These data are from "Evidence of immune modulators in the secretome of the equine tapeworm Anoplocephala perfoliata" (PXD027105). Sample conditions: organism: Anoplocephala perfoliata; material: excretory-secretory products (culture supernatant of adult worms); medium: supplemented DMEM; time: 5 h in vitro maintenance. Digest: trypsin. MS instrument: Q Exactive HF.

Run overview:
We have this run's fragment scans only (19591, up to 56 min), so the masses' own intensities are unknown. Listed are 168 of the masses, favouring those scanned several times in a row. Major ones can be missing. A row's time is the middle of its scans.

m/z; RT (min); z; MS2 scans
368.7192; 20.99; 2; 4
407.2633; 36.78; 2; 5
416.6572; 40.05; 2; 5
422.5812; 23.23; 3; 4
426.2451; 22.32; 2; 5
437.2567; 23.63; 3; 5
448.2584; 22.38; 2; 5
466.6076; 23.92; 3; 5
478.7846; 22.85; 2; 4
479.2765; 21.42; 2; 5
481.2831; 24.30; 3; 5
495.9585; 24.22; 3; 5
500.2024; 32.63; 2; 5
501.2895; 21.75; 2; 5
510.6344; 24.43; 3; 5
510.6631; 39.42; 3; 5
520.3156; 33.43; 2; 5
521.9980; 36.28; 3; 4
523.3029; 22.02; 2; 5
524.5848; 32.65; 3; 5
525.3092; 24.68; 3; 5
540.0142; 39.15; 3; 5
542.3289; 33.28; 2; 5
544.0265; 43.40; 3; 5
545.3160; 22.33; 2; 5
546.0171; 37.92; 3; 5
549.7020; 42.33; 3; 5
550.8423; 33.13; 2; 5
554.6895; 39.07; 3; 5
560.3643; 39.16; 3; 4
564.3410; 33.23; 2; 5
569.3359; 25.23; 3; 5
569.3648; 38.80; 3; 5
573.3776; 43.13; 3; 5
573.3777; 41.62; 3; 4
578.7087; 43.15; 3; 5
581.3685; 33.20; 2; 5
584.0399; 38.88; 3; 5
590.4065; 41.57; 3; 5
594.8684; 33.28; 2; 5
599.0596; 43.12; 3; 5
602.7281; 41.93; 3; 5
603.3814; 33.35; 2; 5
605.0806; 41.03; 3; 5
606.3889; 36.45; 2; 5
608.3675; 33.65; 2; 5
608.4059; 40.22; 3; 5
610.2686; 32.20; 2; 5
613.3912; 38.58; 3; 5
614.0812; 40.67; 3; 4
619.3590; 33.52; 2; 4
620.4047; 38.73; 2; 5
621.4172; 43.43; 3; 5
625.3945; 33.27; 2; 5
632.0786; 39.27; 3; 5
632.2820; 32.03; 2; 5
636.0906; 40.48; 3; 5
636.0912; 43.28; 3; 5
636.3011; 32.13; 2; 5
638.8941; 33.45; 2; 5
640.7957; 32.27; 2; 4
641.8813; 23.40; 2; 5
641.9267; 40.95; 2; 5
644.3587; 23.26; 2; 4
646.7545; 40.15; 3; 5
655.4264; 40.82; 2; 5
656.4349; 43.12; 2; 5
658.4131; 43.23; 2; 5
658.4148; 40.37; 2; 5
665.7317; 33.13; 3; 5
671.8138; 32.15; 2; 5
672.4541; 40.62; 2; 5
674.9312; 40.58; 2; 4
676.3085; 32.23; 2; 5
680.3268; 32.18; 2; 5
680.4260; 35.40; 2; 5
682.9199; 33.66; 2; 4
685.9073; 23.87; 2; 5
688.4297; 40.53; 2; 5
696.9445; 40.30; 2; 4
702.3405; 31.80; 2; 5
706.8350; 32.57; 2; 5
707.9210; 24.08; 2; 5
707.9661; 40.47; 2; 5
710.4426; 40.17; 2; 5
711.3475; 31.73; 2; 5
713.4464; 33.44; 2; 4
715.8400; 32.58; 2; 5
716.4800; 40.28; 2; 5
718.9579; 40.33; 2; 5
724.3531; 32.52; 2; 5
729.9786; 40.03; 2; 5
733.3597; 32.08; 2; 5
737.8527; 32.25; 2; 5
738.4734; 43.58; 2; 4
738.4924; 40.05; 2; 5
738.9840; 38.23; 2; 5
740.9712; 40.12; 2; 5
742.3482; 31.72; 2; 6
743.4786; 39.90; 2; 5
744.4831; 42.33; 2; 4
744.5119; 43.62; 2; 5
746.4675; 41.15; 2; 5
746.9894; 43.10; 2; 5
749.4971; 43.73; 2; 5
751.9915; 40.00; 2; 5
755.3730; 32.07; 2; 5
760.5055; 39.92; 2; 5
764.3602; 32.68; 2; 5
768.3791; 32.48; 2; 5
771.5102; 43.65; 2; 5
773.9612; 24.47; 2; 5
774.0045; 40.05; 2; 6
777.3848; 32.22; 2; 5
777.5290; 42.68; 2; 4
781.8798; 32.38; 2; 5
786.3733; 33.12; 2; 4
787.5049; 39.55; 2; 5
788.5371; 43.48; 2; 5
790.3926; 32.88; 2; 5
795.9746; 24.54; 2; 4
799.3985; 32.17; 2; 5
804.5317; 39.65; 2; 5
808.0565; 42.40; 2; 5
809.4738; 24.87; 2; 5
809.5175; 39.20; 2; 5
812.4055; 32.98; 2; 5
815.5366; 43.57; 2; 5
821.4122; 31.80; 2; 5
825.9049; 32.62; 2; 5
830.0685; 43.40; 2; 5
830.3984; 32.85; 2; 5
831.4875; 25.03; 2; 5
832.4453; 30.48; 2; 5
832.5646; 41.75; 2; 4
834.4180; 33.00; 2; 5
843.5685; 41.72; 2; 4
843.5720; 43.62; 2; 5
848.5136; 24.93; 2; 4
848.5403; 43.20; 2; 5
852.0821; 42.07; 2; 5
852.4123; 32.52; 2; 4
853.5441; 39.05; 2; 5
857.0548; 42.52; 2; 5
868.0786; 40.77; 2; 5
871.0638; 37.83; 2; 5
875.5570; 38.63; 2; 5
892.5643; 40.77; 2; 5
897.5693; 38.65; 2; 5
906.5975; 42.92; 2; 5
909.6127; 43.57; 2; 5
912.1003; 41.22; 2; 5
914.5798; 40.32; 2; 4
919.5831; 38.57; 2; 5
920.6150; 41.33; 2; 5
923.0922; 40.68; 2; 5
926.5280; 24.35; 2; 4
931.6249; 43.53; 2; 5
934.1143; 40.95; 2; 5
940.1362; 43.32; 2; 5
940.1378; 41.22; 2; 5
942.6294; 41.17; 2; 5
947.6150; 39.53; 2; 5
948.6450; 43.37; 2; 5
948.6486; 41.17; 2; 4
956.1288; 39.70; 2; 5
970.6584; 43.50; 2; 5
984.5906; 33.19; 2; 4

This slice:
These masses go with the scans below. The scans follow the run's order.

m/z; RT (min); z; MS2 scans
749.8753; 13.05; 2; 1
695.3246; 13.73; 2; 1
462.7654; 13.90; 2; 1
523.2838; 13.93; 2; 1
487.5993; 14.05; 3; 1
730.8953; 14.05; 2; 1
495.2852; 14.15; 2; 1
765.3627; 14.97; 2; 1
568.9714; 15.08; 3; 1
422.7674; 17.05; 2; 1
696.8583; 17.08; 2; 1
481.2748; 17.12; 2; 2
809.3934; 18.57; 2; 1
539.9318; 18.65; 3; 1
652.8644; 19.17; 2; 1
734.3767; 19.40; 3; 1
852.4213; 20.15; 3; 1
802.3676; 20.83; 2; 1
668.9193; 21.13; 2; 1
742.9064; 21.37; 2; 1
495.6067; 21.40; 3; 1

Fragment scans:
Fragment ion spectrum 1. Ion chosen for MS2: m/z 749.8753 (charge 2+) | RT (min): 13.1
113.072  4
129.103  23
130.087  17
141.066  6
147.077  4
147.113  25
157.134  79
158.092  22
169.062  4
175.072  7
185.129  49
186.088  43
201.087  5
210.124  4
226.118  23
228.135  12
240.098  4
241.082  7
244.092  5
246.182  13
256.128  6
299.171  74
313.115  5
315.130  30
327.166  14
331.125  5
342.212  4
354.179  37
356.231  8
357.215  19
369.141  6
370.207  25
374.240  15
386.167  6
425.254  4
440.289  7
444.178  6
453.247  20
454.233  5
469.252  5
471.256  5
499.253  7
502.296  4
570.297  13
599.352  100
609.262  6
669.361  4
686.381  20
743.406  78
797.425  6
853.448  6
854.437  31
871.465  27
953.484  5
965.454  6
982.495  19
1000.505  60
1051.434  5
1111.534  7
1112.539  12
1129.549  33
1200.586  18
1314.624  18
Fragment annotation: y1 = 147.113 | y2 = 246.182 | y3 = 374.240 | y4 = 502.296 | y5 = 599.352 | y6 = 686.381 | y7 = 743.406 | y8 = 871.465 | y9 = 1000.505 | y10 = 1129.549 | y11 = 1200.586 | y12 = 1314.624 | b2 = 185.129 | b3 = 299.171 | b4 = 370.207 | b5 = 499.253 | y1-H2O = 129.103 | y1-NH3 = 130.087 | y3-H2O = 356.231 | y3-NH3 = 357.215 | y6-NH3 = 669.361 | y8-H2O = 853.448 | y8-NH3 = 854.437 | y9-H2O = 982.495 | y10-H2O = 1111.534 | a2 = 157.134 | a4 = 342.212 | a5 = 471.256 | internal NA-CO = 158.092 | internal NA = 186.088 | internal AE = 201.087 | internal PQ = 226.118 | internal IN = 228.135 | internal NAE = 315.130 | internal PQQ = 354.179 | internal PQQV = 453.247
Suggested sequence: AINAEEQGSPQQVK - very strong

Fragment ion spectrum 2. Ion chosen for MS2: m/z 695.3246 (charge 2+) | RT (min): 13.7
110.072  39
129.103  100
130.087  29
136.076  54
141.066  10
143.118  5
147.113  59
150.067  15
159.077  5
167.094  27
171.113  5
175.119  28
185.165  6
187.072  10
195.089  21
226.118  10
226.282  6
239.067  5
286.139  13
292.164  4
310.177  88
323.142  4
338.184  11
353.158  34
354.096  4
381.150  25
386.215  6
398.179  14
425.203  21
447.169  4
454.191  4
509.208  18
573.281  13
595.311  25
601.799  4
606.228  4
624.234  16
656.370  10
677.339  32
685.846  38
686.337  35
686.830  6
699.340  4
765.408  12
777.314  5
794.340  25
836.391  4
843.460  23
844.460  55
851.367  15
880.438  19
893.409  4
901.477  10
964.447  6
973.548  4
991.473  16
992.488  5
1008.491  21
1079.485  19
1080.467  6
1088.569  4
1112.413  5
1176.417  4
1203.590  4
Fragment annotation: y1 = 147.113 | y2 = 310.177 | y3 = 425.203 | y5 = 595.311 | y7 = 765.408 | y8 = 880.438 | y9 = 1008.491 | y10^2 = 573.281 | y11^2 = 601.799 | b2 = 187.072 | b4 = 381.150 | b5 = 509.208 | b6 = 624.234 | b8 = 794.340 | b9 = 851.367 | b10 = 964.447 | b11 = 1079.485 | y1-H2O = 129.103 | y1-NH3 = 130.087 | y2-H2O = 292.164 | y6-NH3 = 677.339 | y9-NH3 = 991.473 | b6-H2O = 606.228 | b8-NH3 = 777.314 | a2 = 159.077 | a4 = 353.158 | internal AV-CO = 143.118 | internal GH-CO = 167.094 | internal AV = 171.113 | internal GH = 195.089 | internal DAV = 286.139 | immonium H = 110.072 | immonium Y = 136.076
Suggested sequence: GEGHQDAVGLDYK via the M+1 peak - very strong

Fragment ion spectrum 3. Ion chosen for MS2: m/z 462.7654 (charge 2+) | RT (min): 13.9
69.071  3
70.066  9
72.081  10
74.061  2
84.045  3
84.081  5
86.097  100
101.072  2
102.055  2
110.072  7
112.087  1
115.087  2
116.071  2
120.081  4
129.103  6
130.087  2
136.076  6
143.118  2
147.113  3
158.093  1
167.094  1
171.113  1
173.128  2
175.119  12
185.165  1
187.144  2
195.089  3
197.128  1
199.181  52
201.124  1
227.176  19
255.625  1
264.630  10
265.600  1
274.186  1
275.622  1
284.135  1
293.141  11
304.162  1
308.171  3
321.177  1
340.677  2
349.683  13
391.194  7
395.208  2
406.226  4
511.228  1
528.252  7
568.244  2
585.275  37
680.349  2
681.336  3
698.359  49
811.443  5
Fragment annotation: y1 = 175.119 | y2 = 304.162 | y3 = 391.194 | y4 = 528.252 | y4^2 = 264.630 | y5 = 585.275 | y5^2 = 293.141 | y6 = 698.359 | y6^2 = 349.683 | y7 = 811.443 | y7^2 = 406.226 | b2 = 227.176 | y1-NH3 = 158.093 | y4-NH3 = 511.228 | y4-H2O^2 = 255.625 | y5-NH3 = 568.244 | y5-H2O^2 = 284.135 | y6-H2O = 680.349 | y6-NH3 = 681.336 | y6-H2O^2 = 340.677 | a2 = 199.181 | internal IG-CO = 143.118 | internal GH-CO = 167.094 | internal IG = 171.113 | internal GH = 195.089 | internal IGH = 308.171 | immonium E-H2O = 84.045 | immonium L/I = 86.097 | immonium E = 102.055 | immonium H = 110.072 | immonium R-NH3 = 112.087
Suggested sequence: IIIGHSER - very strong

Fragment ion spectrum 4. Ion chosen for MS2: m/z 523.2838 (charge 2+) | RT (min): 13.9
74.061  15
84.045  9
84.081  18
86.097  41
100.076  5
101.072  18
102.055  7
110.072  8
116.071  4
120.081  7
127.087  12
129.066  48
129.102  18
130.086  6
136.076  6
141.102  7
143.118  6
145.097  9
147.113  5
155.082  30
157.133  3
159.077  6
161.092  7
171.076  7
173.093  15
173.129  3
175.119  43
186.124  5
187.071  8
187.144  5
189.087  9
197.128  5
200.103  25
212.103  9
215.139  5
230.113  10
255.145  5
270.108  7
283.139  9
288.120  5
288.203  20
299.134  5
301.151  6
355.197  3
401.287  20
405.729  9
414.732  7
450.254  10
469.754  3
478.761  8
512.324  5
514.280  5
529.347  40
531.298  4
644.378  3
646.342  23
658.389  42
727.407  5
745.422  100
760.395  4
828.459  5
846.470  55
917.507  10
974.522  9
Fragment annotation: y1 = 175.119 | y2 = 288.203 | y3 = 401.287 | y4 = 529.347 | y5 = 658.389 | y6 = 745.422 | y7 = 846.470 | y8 = 917.507 | y9 = 974.522 | b2 = 129.066 | b3 = 200.103 | b4 = 301.151 | y4-NH3 = 512.324 | y6-H2O = 727.407 | y7-H2O = 828.459 | y7-H2O^2 = 414.732 | y8-H2O^2 = 450.254 | y9-H2O^2 = 478.761 | b4-H2O = 283.139 | a2 = 101.072 | prec-H2O^2 = 514.280 | internal AT-CO = 145.097 | internal AT-H2O = 155.082 | internal TS-CO = 161.092 | internal TS-H2O = 171.076 | internal AT = 173.093 | internal TS = 189.087 | internal GAT-H2O = 212.103 | internal GAT = 230.113 | immonium T = 74.061 | immonium E-H2O = 84.045 | immonium L/I = 86.097 | immonium E = 102.055
Suggested sequence: AGATSEQLIR - very strong

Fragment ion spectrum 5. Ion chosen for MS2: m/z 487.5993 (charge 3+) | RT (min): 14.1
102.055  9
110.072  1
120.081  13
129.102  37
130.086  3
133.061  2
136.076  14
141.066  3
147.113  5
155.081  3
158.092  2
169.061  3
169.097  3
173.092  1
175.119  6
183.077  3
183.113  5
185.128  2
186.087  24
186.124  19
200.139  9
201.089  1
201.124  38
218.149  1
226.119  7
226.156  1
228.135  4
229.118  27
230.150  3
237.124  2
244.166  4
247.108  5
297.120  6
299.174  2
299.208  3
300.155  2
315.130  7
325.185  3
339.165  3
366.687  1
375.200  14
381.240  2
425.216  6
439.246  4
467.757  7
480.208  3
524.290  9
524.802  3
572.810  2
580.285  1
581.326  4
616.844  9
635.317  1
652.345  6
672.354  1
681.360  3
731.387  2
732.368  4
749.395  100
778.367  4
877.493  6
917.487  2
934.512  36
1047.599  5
Fragment annotation: y1 = 175.119 | y3 = 425.216 | y4 = 524.290 | y5 = 652.345 | y6 = 749.395 | y6^2 = 375.200 | y7 = 877.493 | y7^2 = 439.246 | y8 = 934.512 | y8^2 = 467.757 | y9 = 1047.599 | y10^2 = 581.326 | y11^2 = 616.844 | y12^2 = 681.360 | b2 = 229.118 | b3 = 300.155 | y1-NH3 = 158.092 | y5-NH3 = 635.317 | y6-H2O = 731.387 | y6-NH3 = 732.368 | y6-NH3^2 = 366.687 | y8-NH3 = 917.487 | y10-NH3^2 = 572.810 | y12-H2O^2 = 672.354 | a2 = 201.124 | internal EA-CO = 173.092 | internal EA-H2O = 183.077 | internal AN = 186.087 | internal GK = 186.124 | internal NI-CO = 200.139 | internal EA = 201.089 | internal PQ = 226.119 | internal KP = 226.156 | internal NI = 228.135 | internal EAN-H2O = 297.120 | internal ANI = 299.174 | internal IGK = 299.208 | internal EAN = 315.130 | internal PQV = 325.185 | immonium E = 102.055 | immonium Y = 136.076
Suggested sequence: VEANIGKPQVSYR - very strong

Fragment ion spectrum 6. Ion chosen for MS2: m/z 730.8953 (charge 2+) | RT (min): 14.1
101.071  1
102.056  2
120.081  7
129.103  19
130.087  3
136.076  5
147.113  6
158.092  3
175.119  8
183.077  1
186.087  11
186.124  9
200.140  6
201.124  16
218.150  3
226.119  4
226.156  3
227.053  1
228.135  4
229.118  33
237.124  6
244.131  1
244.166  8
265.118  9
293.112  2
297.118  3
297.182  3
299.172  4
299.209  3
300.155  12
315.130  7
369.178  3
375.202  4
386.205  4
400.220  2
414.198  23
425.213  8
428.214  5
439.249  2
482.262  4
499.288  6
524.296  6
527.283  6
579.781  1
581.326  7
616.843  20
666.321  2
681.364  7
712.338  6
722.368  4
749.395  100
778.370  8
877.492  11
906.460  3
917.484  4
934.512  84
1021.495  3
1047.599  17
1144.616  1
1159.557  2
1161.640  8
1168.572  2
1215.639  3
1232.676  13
Same neutral mass as scan 5, in a different charge state and at about the same time. Shared peaks include that scan's y6^2, y7, y7^2, y8, y9, y10^2, y11^2 and y12^2.
Fragment annotation: y1 = 175.119 | y3 = 425.213 | y6 = 749.395 | y6^2 = 375.202 | y7 = 877.492 | y7^2 = 439.249 | y8 = 934.512 | y9 = 1047.599 | y10 = 1161.640 | y10^2 = 581.326 | y11 = 1232.676 | y11^2 = 616.843 | y12^2 = 681.364 | b2 = 229.118 | b3 = 300.155 | b4 = 414.198 | b5 = 527.283 | y1-NH3 = 158.092 | y8-NH3 = 917.484 | y10-NH3 = 1144.616 | y11-NH3 = 1215.639 | a2 = 201.124 | a4 = 386.205 | a5 = 499.288 | internal AN = 186.087 | internal GK = 186.124 | internal NI-CO = 200.140 | internal PQ = 226.119 | internal KP = 226.156 | internal NI = 228.135 | internal EAN-H2O = 297.118 | internal ANI = 299.172 | internal IGK = 299.209 | internal EAN = 315.130 | internal EANI = 428.214 | immonium Q = 101.071 | immonium E = 102.056 | immonium Y = 136.076
Suggested sequence: VEANIGKPQVSYR - very strong

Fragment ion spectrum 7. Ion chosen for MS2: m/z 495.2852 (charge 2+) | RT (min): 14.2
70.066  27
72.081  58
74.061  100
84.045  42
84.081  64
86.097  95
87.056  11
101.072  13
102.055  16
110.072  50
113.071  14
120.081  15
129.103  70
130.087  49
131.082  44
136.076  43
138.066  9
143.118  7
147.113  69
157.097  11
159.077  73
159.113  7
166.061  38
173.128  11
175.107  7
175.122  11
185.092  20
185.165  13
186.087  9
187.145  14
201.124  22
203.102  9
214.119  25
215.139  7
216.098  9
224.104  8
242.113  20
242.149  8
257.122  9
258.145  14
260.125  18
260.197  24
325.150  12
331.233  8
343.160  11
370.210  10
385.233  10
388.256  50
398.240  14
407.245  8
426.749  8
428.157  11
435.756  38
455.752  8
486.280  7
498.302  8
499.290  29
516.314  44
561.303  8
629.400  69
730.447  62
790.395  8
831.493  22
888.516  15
Fragment annotation: y1 = 147.113 | y2 = 260.197 | y3 = 331.233 | y4 = 388.256 | y5 = 516.314 | y6 = 629.400 | y7 = 730.447 | y8 = 831.493 | y9 = 888.516 | b2 = 159.077 | b3 = 260.125 | y1-H2O = 129.103 | y1-NH3 = 130.087 | y5-NH3 = 499.290 | y8-H2O^2 = 407.245 | y9-H2O^2 = 435.756 | b3-H2O = 242.113 | b4-H2O = 343.160 | a1 = 74.061 | a2 = 131.082 | prec-H2O^2 = 486.280 | internal TT-CO = 175.107 | internal TT-H2O = 185.092 | internal QG = 186.087 | internal TL-CO = 187.145 | internal TT = 203.102 | internal TL = 215.139 | internal LQ = 242.149 | internal LQGA = 370.210 | immonium Q-NH3 = 84.045 | immonium K-NH3 = 84.081 | immonium L/I = 86.097 | immonium Q = 101.072
Suggested sequence: TGTTLQGALK - very strong

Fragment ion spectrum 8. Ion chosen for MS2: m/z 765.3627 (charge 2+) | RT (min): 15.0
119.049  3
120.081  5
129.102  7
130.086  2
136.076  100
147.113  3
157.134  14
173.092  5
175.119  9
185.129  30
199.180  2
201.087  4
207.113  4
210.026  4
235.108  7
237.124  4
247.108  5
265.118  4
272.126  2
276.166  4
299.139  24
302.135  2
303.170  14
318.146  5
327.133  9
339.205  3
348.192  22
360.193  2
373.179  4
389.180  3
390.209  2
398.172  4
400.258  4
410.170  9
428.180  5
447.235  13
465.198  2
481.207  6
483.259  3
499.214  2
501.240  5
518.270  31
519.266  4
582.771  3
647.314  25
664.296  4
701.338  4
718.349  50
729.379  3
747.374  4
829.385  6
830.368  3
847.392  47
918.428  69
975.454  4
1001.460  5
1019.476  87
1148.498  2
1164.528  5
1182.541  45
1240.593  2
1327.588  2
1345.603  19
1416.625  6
Fragment annotation: y1 = 175.119 | y2 = 276.166 | y3 = 390.209 | y4 = 447.235 | y5 = 518.270 | y6 = 647.314 | y7 = 718.349 | y8 = 847.392 | y9 = 918.428 | y10 = 1019.476 | y11 = 1182.541 | y12 = 1345.603 | b2 = 185.129 | b3 = 348.192 | y5-NH3 = 501.240 | y8-H2O = 829.385 | y8-NH3 = 830.368 | y10-H2O = 1001.460 | y11-H2O = 1164.528 | y11-H2O^2 = 582.771 | y12-H2O = 1327.588 | y12-H2O^2 = 664.296 | a2 = 157.134 | internal TA = 173.092 | internal AE = 201.087 | internal AY-CO = 207.113 | internal AY = 235.108 | internal YT-CO = 237.124 | internal YT-H2O = 247.108 | internal YT = 265.118 | internal AEA = 272.126 | internal YY-CO = 299.139 | internal TAE = 302.135 | internal YY = 327.133 | internal AYY = 398.172 | internal YYT-H2O = 410.170 | internal YYT = 428.180 | internal YTAE = 465.198 | immonium Y = 136.076
Suggested sequence: IAYYTAEAEAGNTR - very strong

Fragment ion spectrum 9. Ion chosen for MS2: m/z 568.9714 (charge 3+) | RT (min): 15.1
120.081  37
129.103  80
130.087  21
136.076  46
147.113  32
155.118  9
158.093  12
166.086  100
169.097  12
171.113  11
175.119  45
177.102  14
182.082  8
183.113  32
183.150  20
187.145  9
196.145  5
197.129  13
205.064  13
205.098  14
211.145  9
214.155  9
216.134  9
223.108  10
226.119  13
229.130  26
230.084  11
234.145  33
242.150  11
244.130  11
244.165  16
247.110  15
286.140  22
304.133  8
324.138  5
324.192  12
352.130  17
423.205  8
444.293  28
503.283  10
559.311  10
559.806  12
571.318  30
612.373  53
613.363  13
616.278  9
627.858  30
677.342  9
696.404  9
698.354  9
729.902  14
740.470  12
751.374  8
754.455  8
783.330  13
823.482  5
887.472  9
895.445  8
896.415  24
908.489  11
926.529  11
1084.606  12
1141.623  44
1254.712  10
Fragment annotation: y1 = 147.113 | y2 = 234.145 | y6 = 612.373 | y7 = 740.470 | y9 = 926.529 | y11 = 1084.606 | y12 = 1141.623 | y12^2 = 571.318 | y13 = 1254.712 | y13^2 = 627.858 | y15^2 = 729.902 | b2 = 247.110 | b3 = 304.133 | y1-H2O = 129.103 | y1-NH3 = 130.087 | y2-H2O = 216.134 | b2-CH4SO = 183.113 | immonium F = 120.081
Suggested sequence: VM[Oxidation]GFIGGTADKPAPISK - very strong

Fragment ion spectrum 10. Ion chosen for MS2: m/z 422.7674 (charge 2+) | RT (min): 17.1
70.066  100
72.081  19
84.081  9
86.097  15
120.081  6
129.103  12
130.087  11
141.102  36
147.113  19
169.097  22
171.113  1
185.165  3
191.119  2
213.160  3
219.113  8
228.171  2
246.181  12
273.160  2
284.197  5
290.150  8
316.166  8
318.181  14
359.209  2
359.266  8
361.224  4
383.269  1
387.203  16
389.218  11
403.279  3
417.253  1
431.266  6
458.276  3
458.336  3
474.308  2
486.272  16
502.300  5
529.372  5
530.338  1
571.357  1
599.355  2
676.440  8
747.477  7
Fragment annotation: y1 = 147.113 | y2 = 246.181 | y3 = 359.266 | y4 = 458.336 | y5 = 529.372 | y6 = 676.440 | y7 = 747.477 | b2 = 169.097 | b3 = 316.166 | b4 = 387.203 | b5 = 486.272 | b6 = 599.355 | y1-H2O = 129.103 | y1-NH3 = 130.087 | y2-H2O = 228.171 | a2 = 141.102 | a4 = 359.209 | a5 = 458.276 | a6 = 571.357 | internal AV = 171.113 | internal VI-CO = 185.165 | internal AF-CO = 191.119 | internal VI = 213.160 | internal AF = 219.113 | internal AVI = 284.197 | internal AFA = 290.150 | internal FAV = 318.181 | internal AVIV = 383.269 | internal AFAV = 389.218 | internal FAVI = 431.266 | immonium P = 70.066 | immonium V = 72.081 | immonium K-NH3 = 84.081 | immonium L/I = 86.097 | immonium F = 120.081
Suggested sequence: PAFAVIVK - very strong

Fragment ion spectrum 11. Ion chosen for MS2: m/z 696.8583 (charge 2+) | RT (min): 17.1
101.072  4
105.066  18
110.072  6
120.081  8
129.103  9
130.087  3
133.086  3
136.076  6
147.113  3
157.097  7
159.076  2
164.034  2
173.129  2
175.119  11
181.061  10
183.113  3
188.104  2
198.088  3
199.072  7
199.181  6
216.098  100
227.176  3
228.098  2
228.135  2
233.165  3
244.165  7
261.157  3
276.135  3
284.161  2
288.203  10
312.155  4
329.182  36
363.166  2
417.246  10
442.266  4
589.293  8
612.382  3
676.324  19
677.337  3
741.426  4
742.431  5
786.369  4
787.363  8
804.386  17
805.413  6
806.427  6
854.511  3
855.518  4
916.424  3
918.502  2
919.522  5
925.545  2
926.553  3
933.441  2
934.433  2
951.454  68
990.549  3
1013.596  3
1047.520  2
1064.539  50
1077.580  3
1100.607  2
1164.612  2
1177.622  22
Fragment annotation: y1 = 175.119 | y2 = 288.203 | y3 = 417.246 | y5 = 589.293 | y6 = 676.324 | y7 = 804.386 | y8 = 951.454 | y9 = 1064.539 | y10 = 1177.622 | b2 = 216.098 | b3 = 329.182 | b4 = 442.266 | y7-H2O = 786.369 | y7-NH3 = 787.363 | y8-H2O = 933.441 | y8-NH3 = 934.433 | y9-NH3 = 1047.520 | b2-H2O = 198.088 | b2-NH3 = 199.072 | b3-NH3 = 312.155 | a2 = 188.104 | internal II-CO = 199.181 | internal II = 227.176 | internal FQ = 276.135 | internal FQS = 363.166 | immonium Q = 101.072 | immonium F = 120.081
Suggested sequence: SQIIFQSGDELR - very strong

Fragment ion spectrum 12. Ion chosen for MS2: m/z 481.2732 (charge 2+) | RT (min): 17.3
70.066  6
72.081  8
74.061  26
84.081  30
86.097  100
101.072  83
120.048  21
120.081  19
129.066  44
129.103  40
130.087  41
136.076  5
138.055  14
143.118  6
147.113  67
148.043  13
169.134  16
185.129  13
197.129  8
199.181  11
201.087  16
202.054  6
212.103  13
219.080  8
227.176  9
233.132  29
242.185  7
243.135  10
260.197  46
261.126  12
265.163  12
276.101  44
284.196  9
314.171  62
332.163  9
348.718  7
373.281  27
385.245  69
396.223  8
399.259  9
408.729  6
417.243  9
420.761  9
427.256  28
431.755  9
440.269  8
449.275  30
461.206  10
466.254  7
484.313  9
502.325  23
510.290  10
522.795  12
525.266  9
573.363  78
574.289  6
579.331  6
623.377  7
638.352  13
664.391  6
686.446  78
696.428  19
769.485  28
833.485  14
Fragment annotation: y1 = 147.113 | y2 = 260.197 | y3 = 373.281 | y4 = 502.325 | y5 = 573.363 | y6 = 686.446 | y7 = 833.485 | y7^2 = 417.243 | b2 = 129.066 | b3 = 276.101 | y1-H2O = 129.103 | y1-NH3 = 130.087 | y2-H2O = 242.185 | y4-H2O = 484.313 | y7-CH4SO = 769.485 | y7-CH4SO^2 = 385.245 | y7-NH3^2 = 408.729 | b3-CH4SO = 212.103 | b5-CH4SO = 396.223 | b6-CH4SO = 525.266 | b7-CH4SO = 638.352 | a2 = 101.072 | prec-CH4SO^2 = 449.275 | internal LA = 185.129 | internal LL-CO = 199.181 | internal AE = 201.087 | internal AM[Oxidation] = 219.080 | internal LL = 227.176 | internal M[Oxidation]L-CO = 233.132 | internal EL = 243.135 | internal M[Oxidation]L = 261.126 | internal LAE = 314.171 | internal AM[Oxidation]L = 332.163 | internal LAEL = 427.256 | internal M[Oxidation]LAE = 461.206 | immonium K-NH3 = 84.081 | immonium L/I = 86.097
Suggested sequence: GAM[Oxidation]LAELLK - very strong

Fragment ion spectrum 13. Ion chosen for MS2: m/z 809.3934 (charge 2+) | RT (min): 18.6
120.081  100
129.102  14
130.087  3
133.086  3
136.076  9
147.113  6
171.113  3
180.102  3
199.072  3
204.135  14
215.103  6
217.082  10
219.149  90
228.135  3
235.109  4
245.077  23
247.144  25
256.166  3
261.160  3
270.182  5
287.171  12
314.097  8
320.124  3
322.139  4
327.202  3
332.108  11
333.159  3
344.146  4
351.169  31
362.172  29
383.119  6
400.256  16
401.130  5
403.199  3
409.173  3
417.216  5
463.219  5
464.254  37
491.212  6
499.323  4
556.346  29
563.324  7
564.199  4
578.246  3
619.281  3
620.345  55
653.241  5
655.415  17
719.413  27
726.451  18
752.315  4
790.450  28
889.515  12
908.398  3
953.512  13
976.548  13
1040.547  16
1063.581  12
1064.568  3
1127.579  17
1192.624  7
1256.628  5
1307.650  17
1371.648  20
Fragment annotation: y1 = 147.113 | y2 = 204.135 | y3 = 351.169 | y4 = 464.254 | y5 = 563.324 | y6 = 620.345 | y7 = 719.413 | y8 = 790.450 | y9 = 953.512 | y10 = 1040.547 | y11 = 1127.579 | b2 = 261.160 | b4 = 491.212 | b5 = 578.246 | y1-H2O = 129.102 | y1-NH3 = 130.087 | y3-CH4SO = 287.171 | y3-H2O = 333.159 | y4-CH4SO = 400.256 | y5-CH4SO = 499.323 | y6-CH4SO = 556.346 | y7-CH4SO = 655.415 | y8-CH4SO = 726.451 | y9-CH4SO = 889.515 | y10-CH4SO = 976.548 | y11-CH4SO = 1063.581 | a4 = 463.219 | internal AV = 171.113 | internal AVG = 228.135 | internal YA = 235.109 | internal VGV = 256.166 | internal GVL = 270.182 | internal SYA = 322.139 | internal AVGV = 327.202 | internal IDD = 344.146 | internal SSYA = 409.173 | internal GVLM[Oxidation] = 417.216 | immonium F = 120.081 | immonium Y = 136.076
Suggested sequence: FIDDSSYAVGVLM[Oxidation]GK - very strong

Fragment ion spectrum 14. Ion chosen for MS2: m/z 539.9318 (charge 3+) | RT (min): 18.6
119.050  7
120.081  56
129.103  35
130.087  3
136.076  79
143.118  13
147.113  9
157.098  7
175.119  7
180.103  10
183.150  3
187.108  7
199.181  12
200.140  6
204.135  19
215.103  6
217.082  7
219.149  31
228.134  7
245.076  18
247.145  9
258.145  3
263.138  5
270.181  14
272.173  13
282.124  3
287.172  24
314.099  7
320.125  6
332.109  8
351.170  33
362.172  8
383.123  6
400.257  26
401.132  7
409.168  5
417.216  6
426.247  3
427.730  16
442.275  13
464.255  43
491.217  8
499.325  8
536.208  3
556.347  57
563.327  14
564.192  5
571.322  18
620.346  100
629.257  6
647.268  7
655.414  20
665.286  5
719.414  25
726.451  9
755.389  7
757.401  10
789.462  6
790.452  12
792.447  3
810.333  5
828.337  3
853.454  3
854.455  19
Same neutral mass as scan 13, at another charge and at about the same time. Shared peaks include scan 13's y1, y2, y3, y4, y5, y6, y7 and y8.
Fragment annotation: y1 = 147.113 | y2 = 204.135 | y3 = 351.170 | y4 = 464.255 | y5 = 563.327 | y6 = 620.346 | y7 = 719.414 | y8 = 790.452 | b4 = 491.217 | b6 = 665.286 | b7 = 828.337 | y1-H2O = 129.103 | y1-NH3 = 130.087 | y2-NH3 = 187.108 | y3-CH4SO = 287.172 | y4-CH4SO = 400.257 | y5-CH4SO = 499.325 | y6-CH4SO = 556.347 | y7-CH4SO = 655.414 | y8-CH4SO = 726.451 | b6-H2O = 647.268 | b7-H2O = 810.333 | internal VG = 157.098 | internal AVG = 228.134 | internal GVL = 270.181 | internal GVLM[Oxidation] = 417.216 | immonium F = 120.081 | immonium Y = 136.076
Suggested sequence: FIDDSSYAVGVLM[Oxidation]GK - very strong

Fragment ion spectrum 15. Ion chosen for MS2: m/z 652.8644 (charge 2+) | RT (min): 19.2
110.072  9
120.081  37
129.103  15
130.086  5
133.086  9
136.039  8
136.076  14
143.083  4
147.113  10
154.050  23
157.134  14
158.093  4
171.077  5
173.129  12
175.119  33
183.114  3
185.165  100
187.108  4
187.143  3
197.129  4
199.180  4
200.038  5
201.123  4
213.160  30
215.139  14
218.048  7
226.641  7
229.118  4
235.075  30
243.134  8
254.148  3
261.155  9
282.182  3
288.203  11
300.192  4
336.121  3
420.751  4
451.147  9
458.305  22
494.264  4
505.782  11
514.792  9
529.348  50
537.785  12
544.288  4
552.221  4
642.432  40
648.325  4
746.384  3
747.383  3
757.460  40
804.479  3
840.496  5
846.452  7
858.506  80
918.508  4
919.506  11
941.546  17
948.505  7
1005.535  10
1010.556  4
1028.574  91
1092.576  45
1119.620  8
Fragment annotation: y1 = 175.119 | y2 = 288.203 | y4 = 458.305 | y5 = 529.348 | y6 = 642.432 | y7 = 757.460 | y8 = 858.506 | y9 = 1005.535 | y10 = 1092.576 | b2 = 213.160 | b3 = 300.192 | y1-NH3 = 158.093 | y8-H2O = 840.496 | y8-H2O^2 = 420.751 | y9-CH4SO = 941.546 | y10-CH4SO = 1028.574 | y10-H2O^2 = 537.785 | b3-H2O = 282.182 | a2 = 185.165 | internal VS = 187.108 | internal DI-CO = 201.123 | internal DI = 229.118 | internal SM[Oxidation] = 235.075 | internal SM[Oxidation]T = 336.121 | internal SM[Oxidation]TD = 451.147
Suggested sequence: LVSM[Oxidation]TDIAGLLR - very strong

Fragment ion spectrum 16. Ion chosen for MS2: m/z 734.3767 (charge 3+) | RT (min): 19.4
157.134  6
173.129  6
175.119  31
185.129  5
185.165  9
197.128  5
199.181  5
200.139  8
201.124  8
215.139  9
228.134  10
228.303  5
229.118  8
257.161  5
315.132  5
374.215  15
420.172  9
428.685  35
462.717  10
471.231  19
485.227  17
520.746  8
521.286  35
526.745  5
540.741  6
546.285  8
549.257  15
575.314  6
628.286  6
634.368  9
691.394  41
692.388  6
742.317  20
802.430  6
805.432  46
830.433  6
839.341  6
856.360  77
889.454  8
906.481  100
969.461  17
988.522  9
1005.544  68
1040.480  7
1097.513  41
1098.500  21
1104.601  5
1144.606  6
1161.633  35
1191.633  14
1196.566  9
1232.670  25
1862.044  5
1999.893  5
Fragment annotation: y1 = 175.119 | y3 = 374.215 | y4 = 521.286 | y5 = 634.368 | y6 = 691.394 | y7 = 805.432 | y8 = 906.481 | y9 = 1005.544 | y10 = 1104.601 | y11 = 1161.633 | y12 = 1232.670 | b5 = 628.286 | b6 = 742.317 | b7 = 856.360 | b7^2 = 428.685 | b8 = 969.461 | b8^2 = 485.227 | b9 = 1040.480 | b9^2 = 520.746 | b10 = 1097.513 | b10^2 = 549.257 | b11 = 1196.566 | y8-NH3 = 889.454 | y9-NH3 = 988.522 | y11-NH3 = 1144.606 | b7-NH3 = 839.341 | b7-NH3^2 = 420.172 | b10-NH3^2 = 540.741 | internal IA-CO = 157.134 | internal VT-CO = 173.129 | internal IA = 185.129 | internal TI-H2O = 197.128 | internal IN-CO = 200.139 | internal VT = 201.124 | internal TI = 215.139 | internal IN = 228.134
Suggested sequence: M[Oxidation]EHTINNIAGVVTNGIFAQR - strong

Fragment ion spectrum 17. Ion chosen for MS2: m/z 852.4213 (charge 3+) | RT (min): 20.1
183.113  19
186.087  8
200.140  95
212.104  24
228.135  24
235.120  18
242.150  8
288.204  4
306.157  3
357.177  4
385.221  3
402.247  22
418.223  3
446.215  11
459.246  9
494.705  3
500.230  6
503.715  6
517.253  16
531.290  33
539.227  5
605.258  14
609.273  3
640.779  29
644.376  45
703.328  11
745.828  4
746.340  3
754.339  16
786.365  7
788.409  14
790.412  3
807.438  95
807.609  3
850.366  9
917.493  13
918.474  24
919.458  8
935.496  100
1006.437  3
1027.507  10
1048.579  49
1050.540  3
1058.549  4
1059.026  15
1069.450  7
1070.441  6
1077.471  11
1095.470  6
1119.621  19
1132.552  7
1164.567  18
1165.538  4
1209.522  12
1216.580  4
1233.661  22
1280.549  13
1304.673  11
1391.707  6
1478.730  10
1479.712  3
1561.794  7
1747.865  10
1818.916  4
Fragment annotation: y2 = 288.204 | y3 = 402.247 | y4 = 531.290 | y5 = 644.376 | y6 = 807.438 | y7 = 935.496 | y8 = 1048.579 | y9 = 1119.621 | y10 = 1233.661 | y18^2 = 1059.026 | y20^2 = 1164.567 | b2 = 228.135 | b14^2 = 754.339 | y3-NH3 = 385.221 | y6-NH3 = 790.412 | y7-H2O = 917.493 | y7-NH3 = 918.474 | y7-H2O^2 = 459.246 | y14-CH4SO = 1561.794 | y16-CH4SO = 1818.916 | b14-NH3^2 = 745.828 | a2 = 200.140 | internal AN = 186.087 | internal PN = 212.104 | internal PH = 235.120 | internal LQ = 242.150 | internal PHA = 306.157 | internal IEN = 357.177 | internal PNPH = 446.215 | internal PNPHA = 517.253 | internal PNPHAW = 703.328
Suggested sequence: NLPNPHAWM[Oxidation]SSANALQYIENIR - very strong

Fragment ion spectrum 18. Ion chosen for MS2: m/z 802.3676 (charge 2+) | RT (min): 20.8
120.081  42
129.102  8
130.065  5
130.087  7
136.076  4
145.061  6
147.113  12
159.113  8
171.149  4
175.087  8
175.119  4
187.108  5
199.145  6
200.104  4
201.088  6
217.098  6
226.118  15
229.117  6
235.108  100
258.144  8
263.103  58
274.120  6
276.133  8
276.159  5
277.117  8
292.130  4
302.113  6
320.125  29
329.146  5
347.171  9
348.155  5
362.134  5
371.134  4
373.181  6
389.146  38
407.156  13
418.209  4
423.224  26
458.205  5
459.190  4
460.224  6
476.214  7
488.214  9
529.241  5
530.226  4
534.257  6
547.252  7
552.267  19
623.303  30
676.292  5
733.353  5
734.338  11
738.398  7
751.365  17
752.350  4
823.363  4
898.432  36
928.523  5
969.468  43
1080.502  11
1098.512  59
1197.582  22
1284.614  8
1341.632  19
Fragment annotation: y1 = 147.113 | y2 = 276.159 | y3 = 423.224 | y4 = 552.267 | y5 = 623.303 | y6 = 751.365 | y7 = 898.432 | y8 = 969.468 | y9 = 1098.512 | y10 = 1197.582 | y11 = 1284.614 | y12 = 1341.632 | b2 = 263.103 | b3 = 320.125 | b4 = 407.156 | y1-H2O = 129.102 | y1-NH3 = 130.087 | y2-H2O = 258.144 | y4-H2O = 534.257 | y6-H2O = 733.353 | y6-NH3 = 734.338 | y9-H2O = 1080.502 | b3-H2O = 302.113 | b4-H2O = 389.146 | b5-H2O = 488.214 | a2 = 235.108 | a3 = 292.130 | internal GS = 145.061 | internal SV-CO = 159.113 | internal SV = 187.108 | internal QA = 200.104 | internal EA = 201.088 | internal VE = 229.117 | internal FQ = 276.133 | internal EF = 277.117 | internal QAE = 329.146 | internal AFQ = 347.171 | internal EAF = 348.155 | internal AFQA = 418.209 | internal EAFQ = 476.214 | immonium F = 120.081
Suggested sequence: DFGSVEAFQAEFEK - very strong

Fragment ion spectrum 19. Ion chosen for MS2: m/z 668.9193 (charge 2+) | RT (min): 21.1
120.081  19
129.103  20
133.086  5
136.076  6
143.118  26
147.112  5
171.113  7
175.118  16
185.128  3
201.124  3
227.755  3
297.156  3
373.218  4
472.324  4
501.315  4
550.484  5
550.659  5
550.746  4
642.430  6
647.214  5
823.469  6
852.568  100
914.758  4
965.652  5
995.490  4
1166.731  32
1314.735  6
Fragment annotation: y1 = 175.118 | y4 = 472.324 | y6 = 642.430 | y8 = 852.568 | y9 = 965.652 | y12 = 1166.731 | b2 = 171.113 | a2 = 143.118 | internal LA = 185.128 | internal SL = 201.124
Suggested sequence: AVGGSLPLAVLAIR - strong

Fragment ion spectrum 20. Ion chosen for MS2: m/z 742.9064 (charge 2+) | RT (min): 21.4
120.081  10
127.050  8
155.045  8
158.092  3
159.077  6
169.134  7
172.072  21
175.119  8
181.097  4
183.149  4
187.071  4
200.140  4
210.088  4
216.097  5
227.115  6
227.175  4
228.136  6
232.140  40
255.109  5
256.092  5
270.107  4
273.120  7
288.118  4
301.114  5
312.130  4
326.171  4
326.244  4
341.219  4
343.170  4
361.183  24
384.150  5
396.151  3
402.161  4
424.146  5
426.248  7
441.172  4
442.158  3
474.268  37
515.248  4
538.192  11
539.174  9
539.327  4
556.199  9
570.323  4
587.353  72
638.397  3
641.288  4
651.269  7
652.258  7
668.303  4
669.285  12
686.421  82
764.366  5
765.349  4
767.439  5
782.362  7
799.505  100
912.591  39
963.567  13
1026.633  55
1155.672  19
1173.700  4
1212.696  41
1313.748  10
Fragment annotation: y1 = 175.119 | y2 = 232.140 | y3 = 361.183 | y4 = 474.268 | y5 = 587.353 | y6 = 686.421 | y7 = 799.505 | y8 = 912.591 | y9 = 1026.633 | y10 = 1155.672 | y11 = 1212.696 | y12 = 1313.748 | b2 = 172.072 | b3 = 273.120 | y1-NH3 = 158.092 | y3-H2O = 343.170 | y5-NH3 = 570.323 | b2-NH3 = 155.045 | b3-H2O = 255.109 | b3-NH3 = 256.092 | b4-H2O = 312.130 | b5-H2O = 441.172 | b5-NH3 = 442.158 | b6-NH3 = 556.199 | b7-H2O = 668.303 | b7-NH3 = 669.285 | b8-NH3 = 782.362 | internal TG = 159.077 | internal GE = 187.071 | internal NL-CO = 200.140 | internal NT = 216.097 | internal LL = 227.175 | internal NL = 228.136 | internal TGE-H2O = 270.107 | internal TGE = 288.118 | internal GEN = 301.114 | internal LLV = 326.244 | internal NLL = 341.219 | internal NTGE = 402.161
Suggested sequence: GNTGENLLVLLEGR - very strong

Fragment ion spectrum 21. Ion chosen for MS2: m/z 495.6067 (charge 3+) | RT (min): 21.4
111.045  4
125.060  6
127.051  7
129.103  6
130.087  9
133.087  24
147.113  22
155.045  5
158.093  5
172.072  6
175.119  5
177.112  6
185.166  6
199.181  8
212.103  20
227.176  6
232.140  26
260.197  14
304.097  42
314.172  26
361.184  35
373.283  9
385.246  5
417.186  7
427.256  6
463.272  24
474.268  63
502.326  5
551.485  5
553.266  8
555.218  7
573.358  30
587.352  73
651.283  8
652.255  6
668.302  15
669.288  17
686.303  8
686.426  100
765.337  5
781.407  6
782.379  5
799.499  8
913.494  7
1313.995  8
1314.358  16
The same neutral mass as scan 20, in a different charge state and at about the same time. Recurring here: that scan's b2, y1, y2, y3, y4, y5, y6 and y7.
Fragment annotation: y1 = 175.119 | y2 = 232.140 | y3 = 361.184 | y4 = 474.268 | y5 = 587.352 | y6 = 686.426 | y7 = 799.499 | b2 = 172.072 | b7 = 686.303 | y1-NH3 = 158.093 | b2-NH3 = 155.045 | b6-H2O = 555.218 | b7-H2O = 668.302 | b7-NH3 = 669.288 | b8-NH3 = 782.379 | internal LL-CO = 199.181 | internal LL = 227.176
Suggested sequence: GNTGENLLVLLEGR - very strong

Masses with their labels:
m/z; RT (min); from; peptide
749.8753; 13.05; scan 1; AINAEEQGSPQQVK
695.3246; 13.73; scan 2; GEGHQDAVGLDYK via the M+1 peak
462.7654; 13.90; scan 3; IIIGHSER
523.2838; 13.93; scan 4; AGATSEQLIR
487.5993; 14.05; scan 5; VEANIGKPQVSYR
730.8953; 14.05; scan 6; VEANIGKPQVSYR
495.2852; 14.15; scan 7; TGTTLQGALK
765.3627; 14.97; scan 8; IAYYTAEAEAGNTR
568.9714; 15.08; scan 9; VM[Oxidation]GFIGGTADKPAPISK
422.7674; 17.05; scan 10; PAFAVIVK
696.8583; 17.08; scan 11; SQIIFQSGDELR
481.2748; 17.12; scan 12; GAM[Oxidation]LAELLK
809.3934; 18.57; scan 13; FIDDSSYAVGVLM[Oxidation]GK
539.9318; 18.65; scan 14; FIDDSSYAVGVLM[Oxidation]GK
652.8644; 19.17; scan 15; LVSM[Oxidation]TDIAGLLR
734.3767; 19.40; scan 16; M[Oxidation]EHTINNIAGVVTNGIFAQR
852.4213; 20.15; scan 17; NLPNPHAWM[Oxidation]SSANALQYIENIR
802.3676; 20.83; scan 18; DFGSVEAFQAEFEK
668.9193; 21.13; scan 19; AVGGSLPLAVLAIR
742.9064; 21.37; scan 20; GNTGENLLVLLEGR
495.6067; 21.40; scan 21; GNTGENLLVLLEGR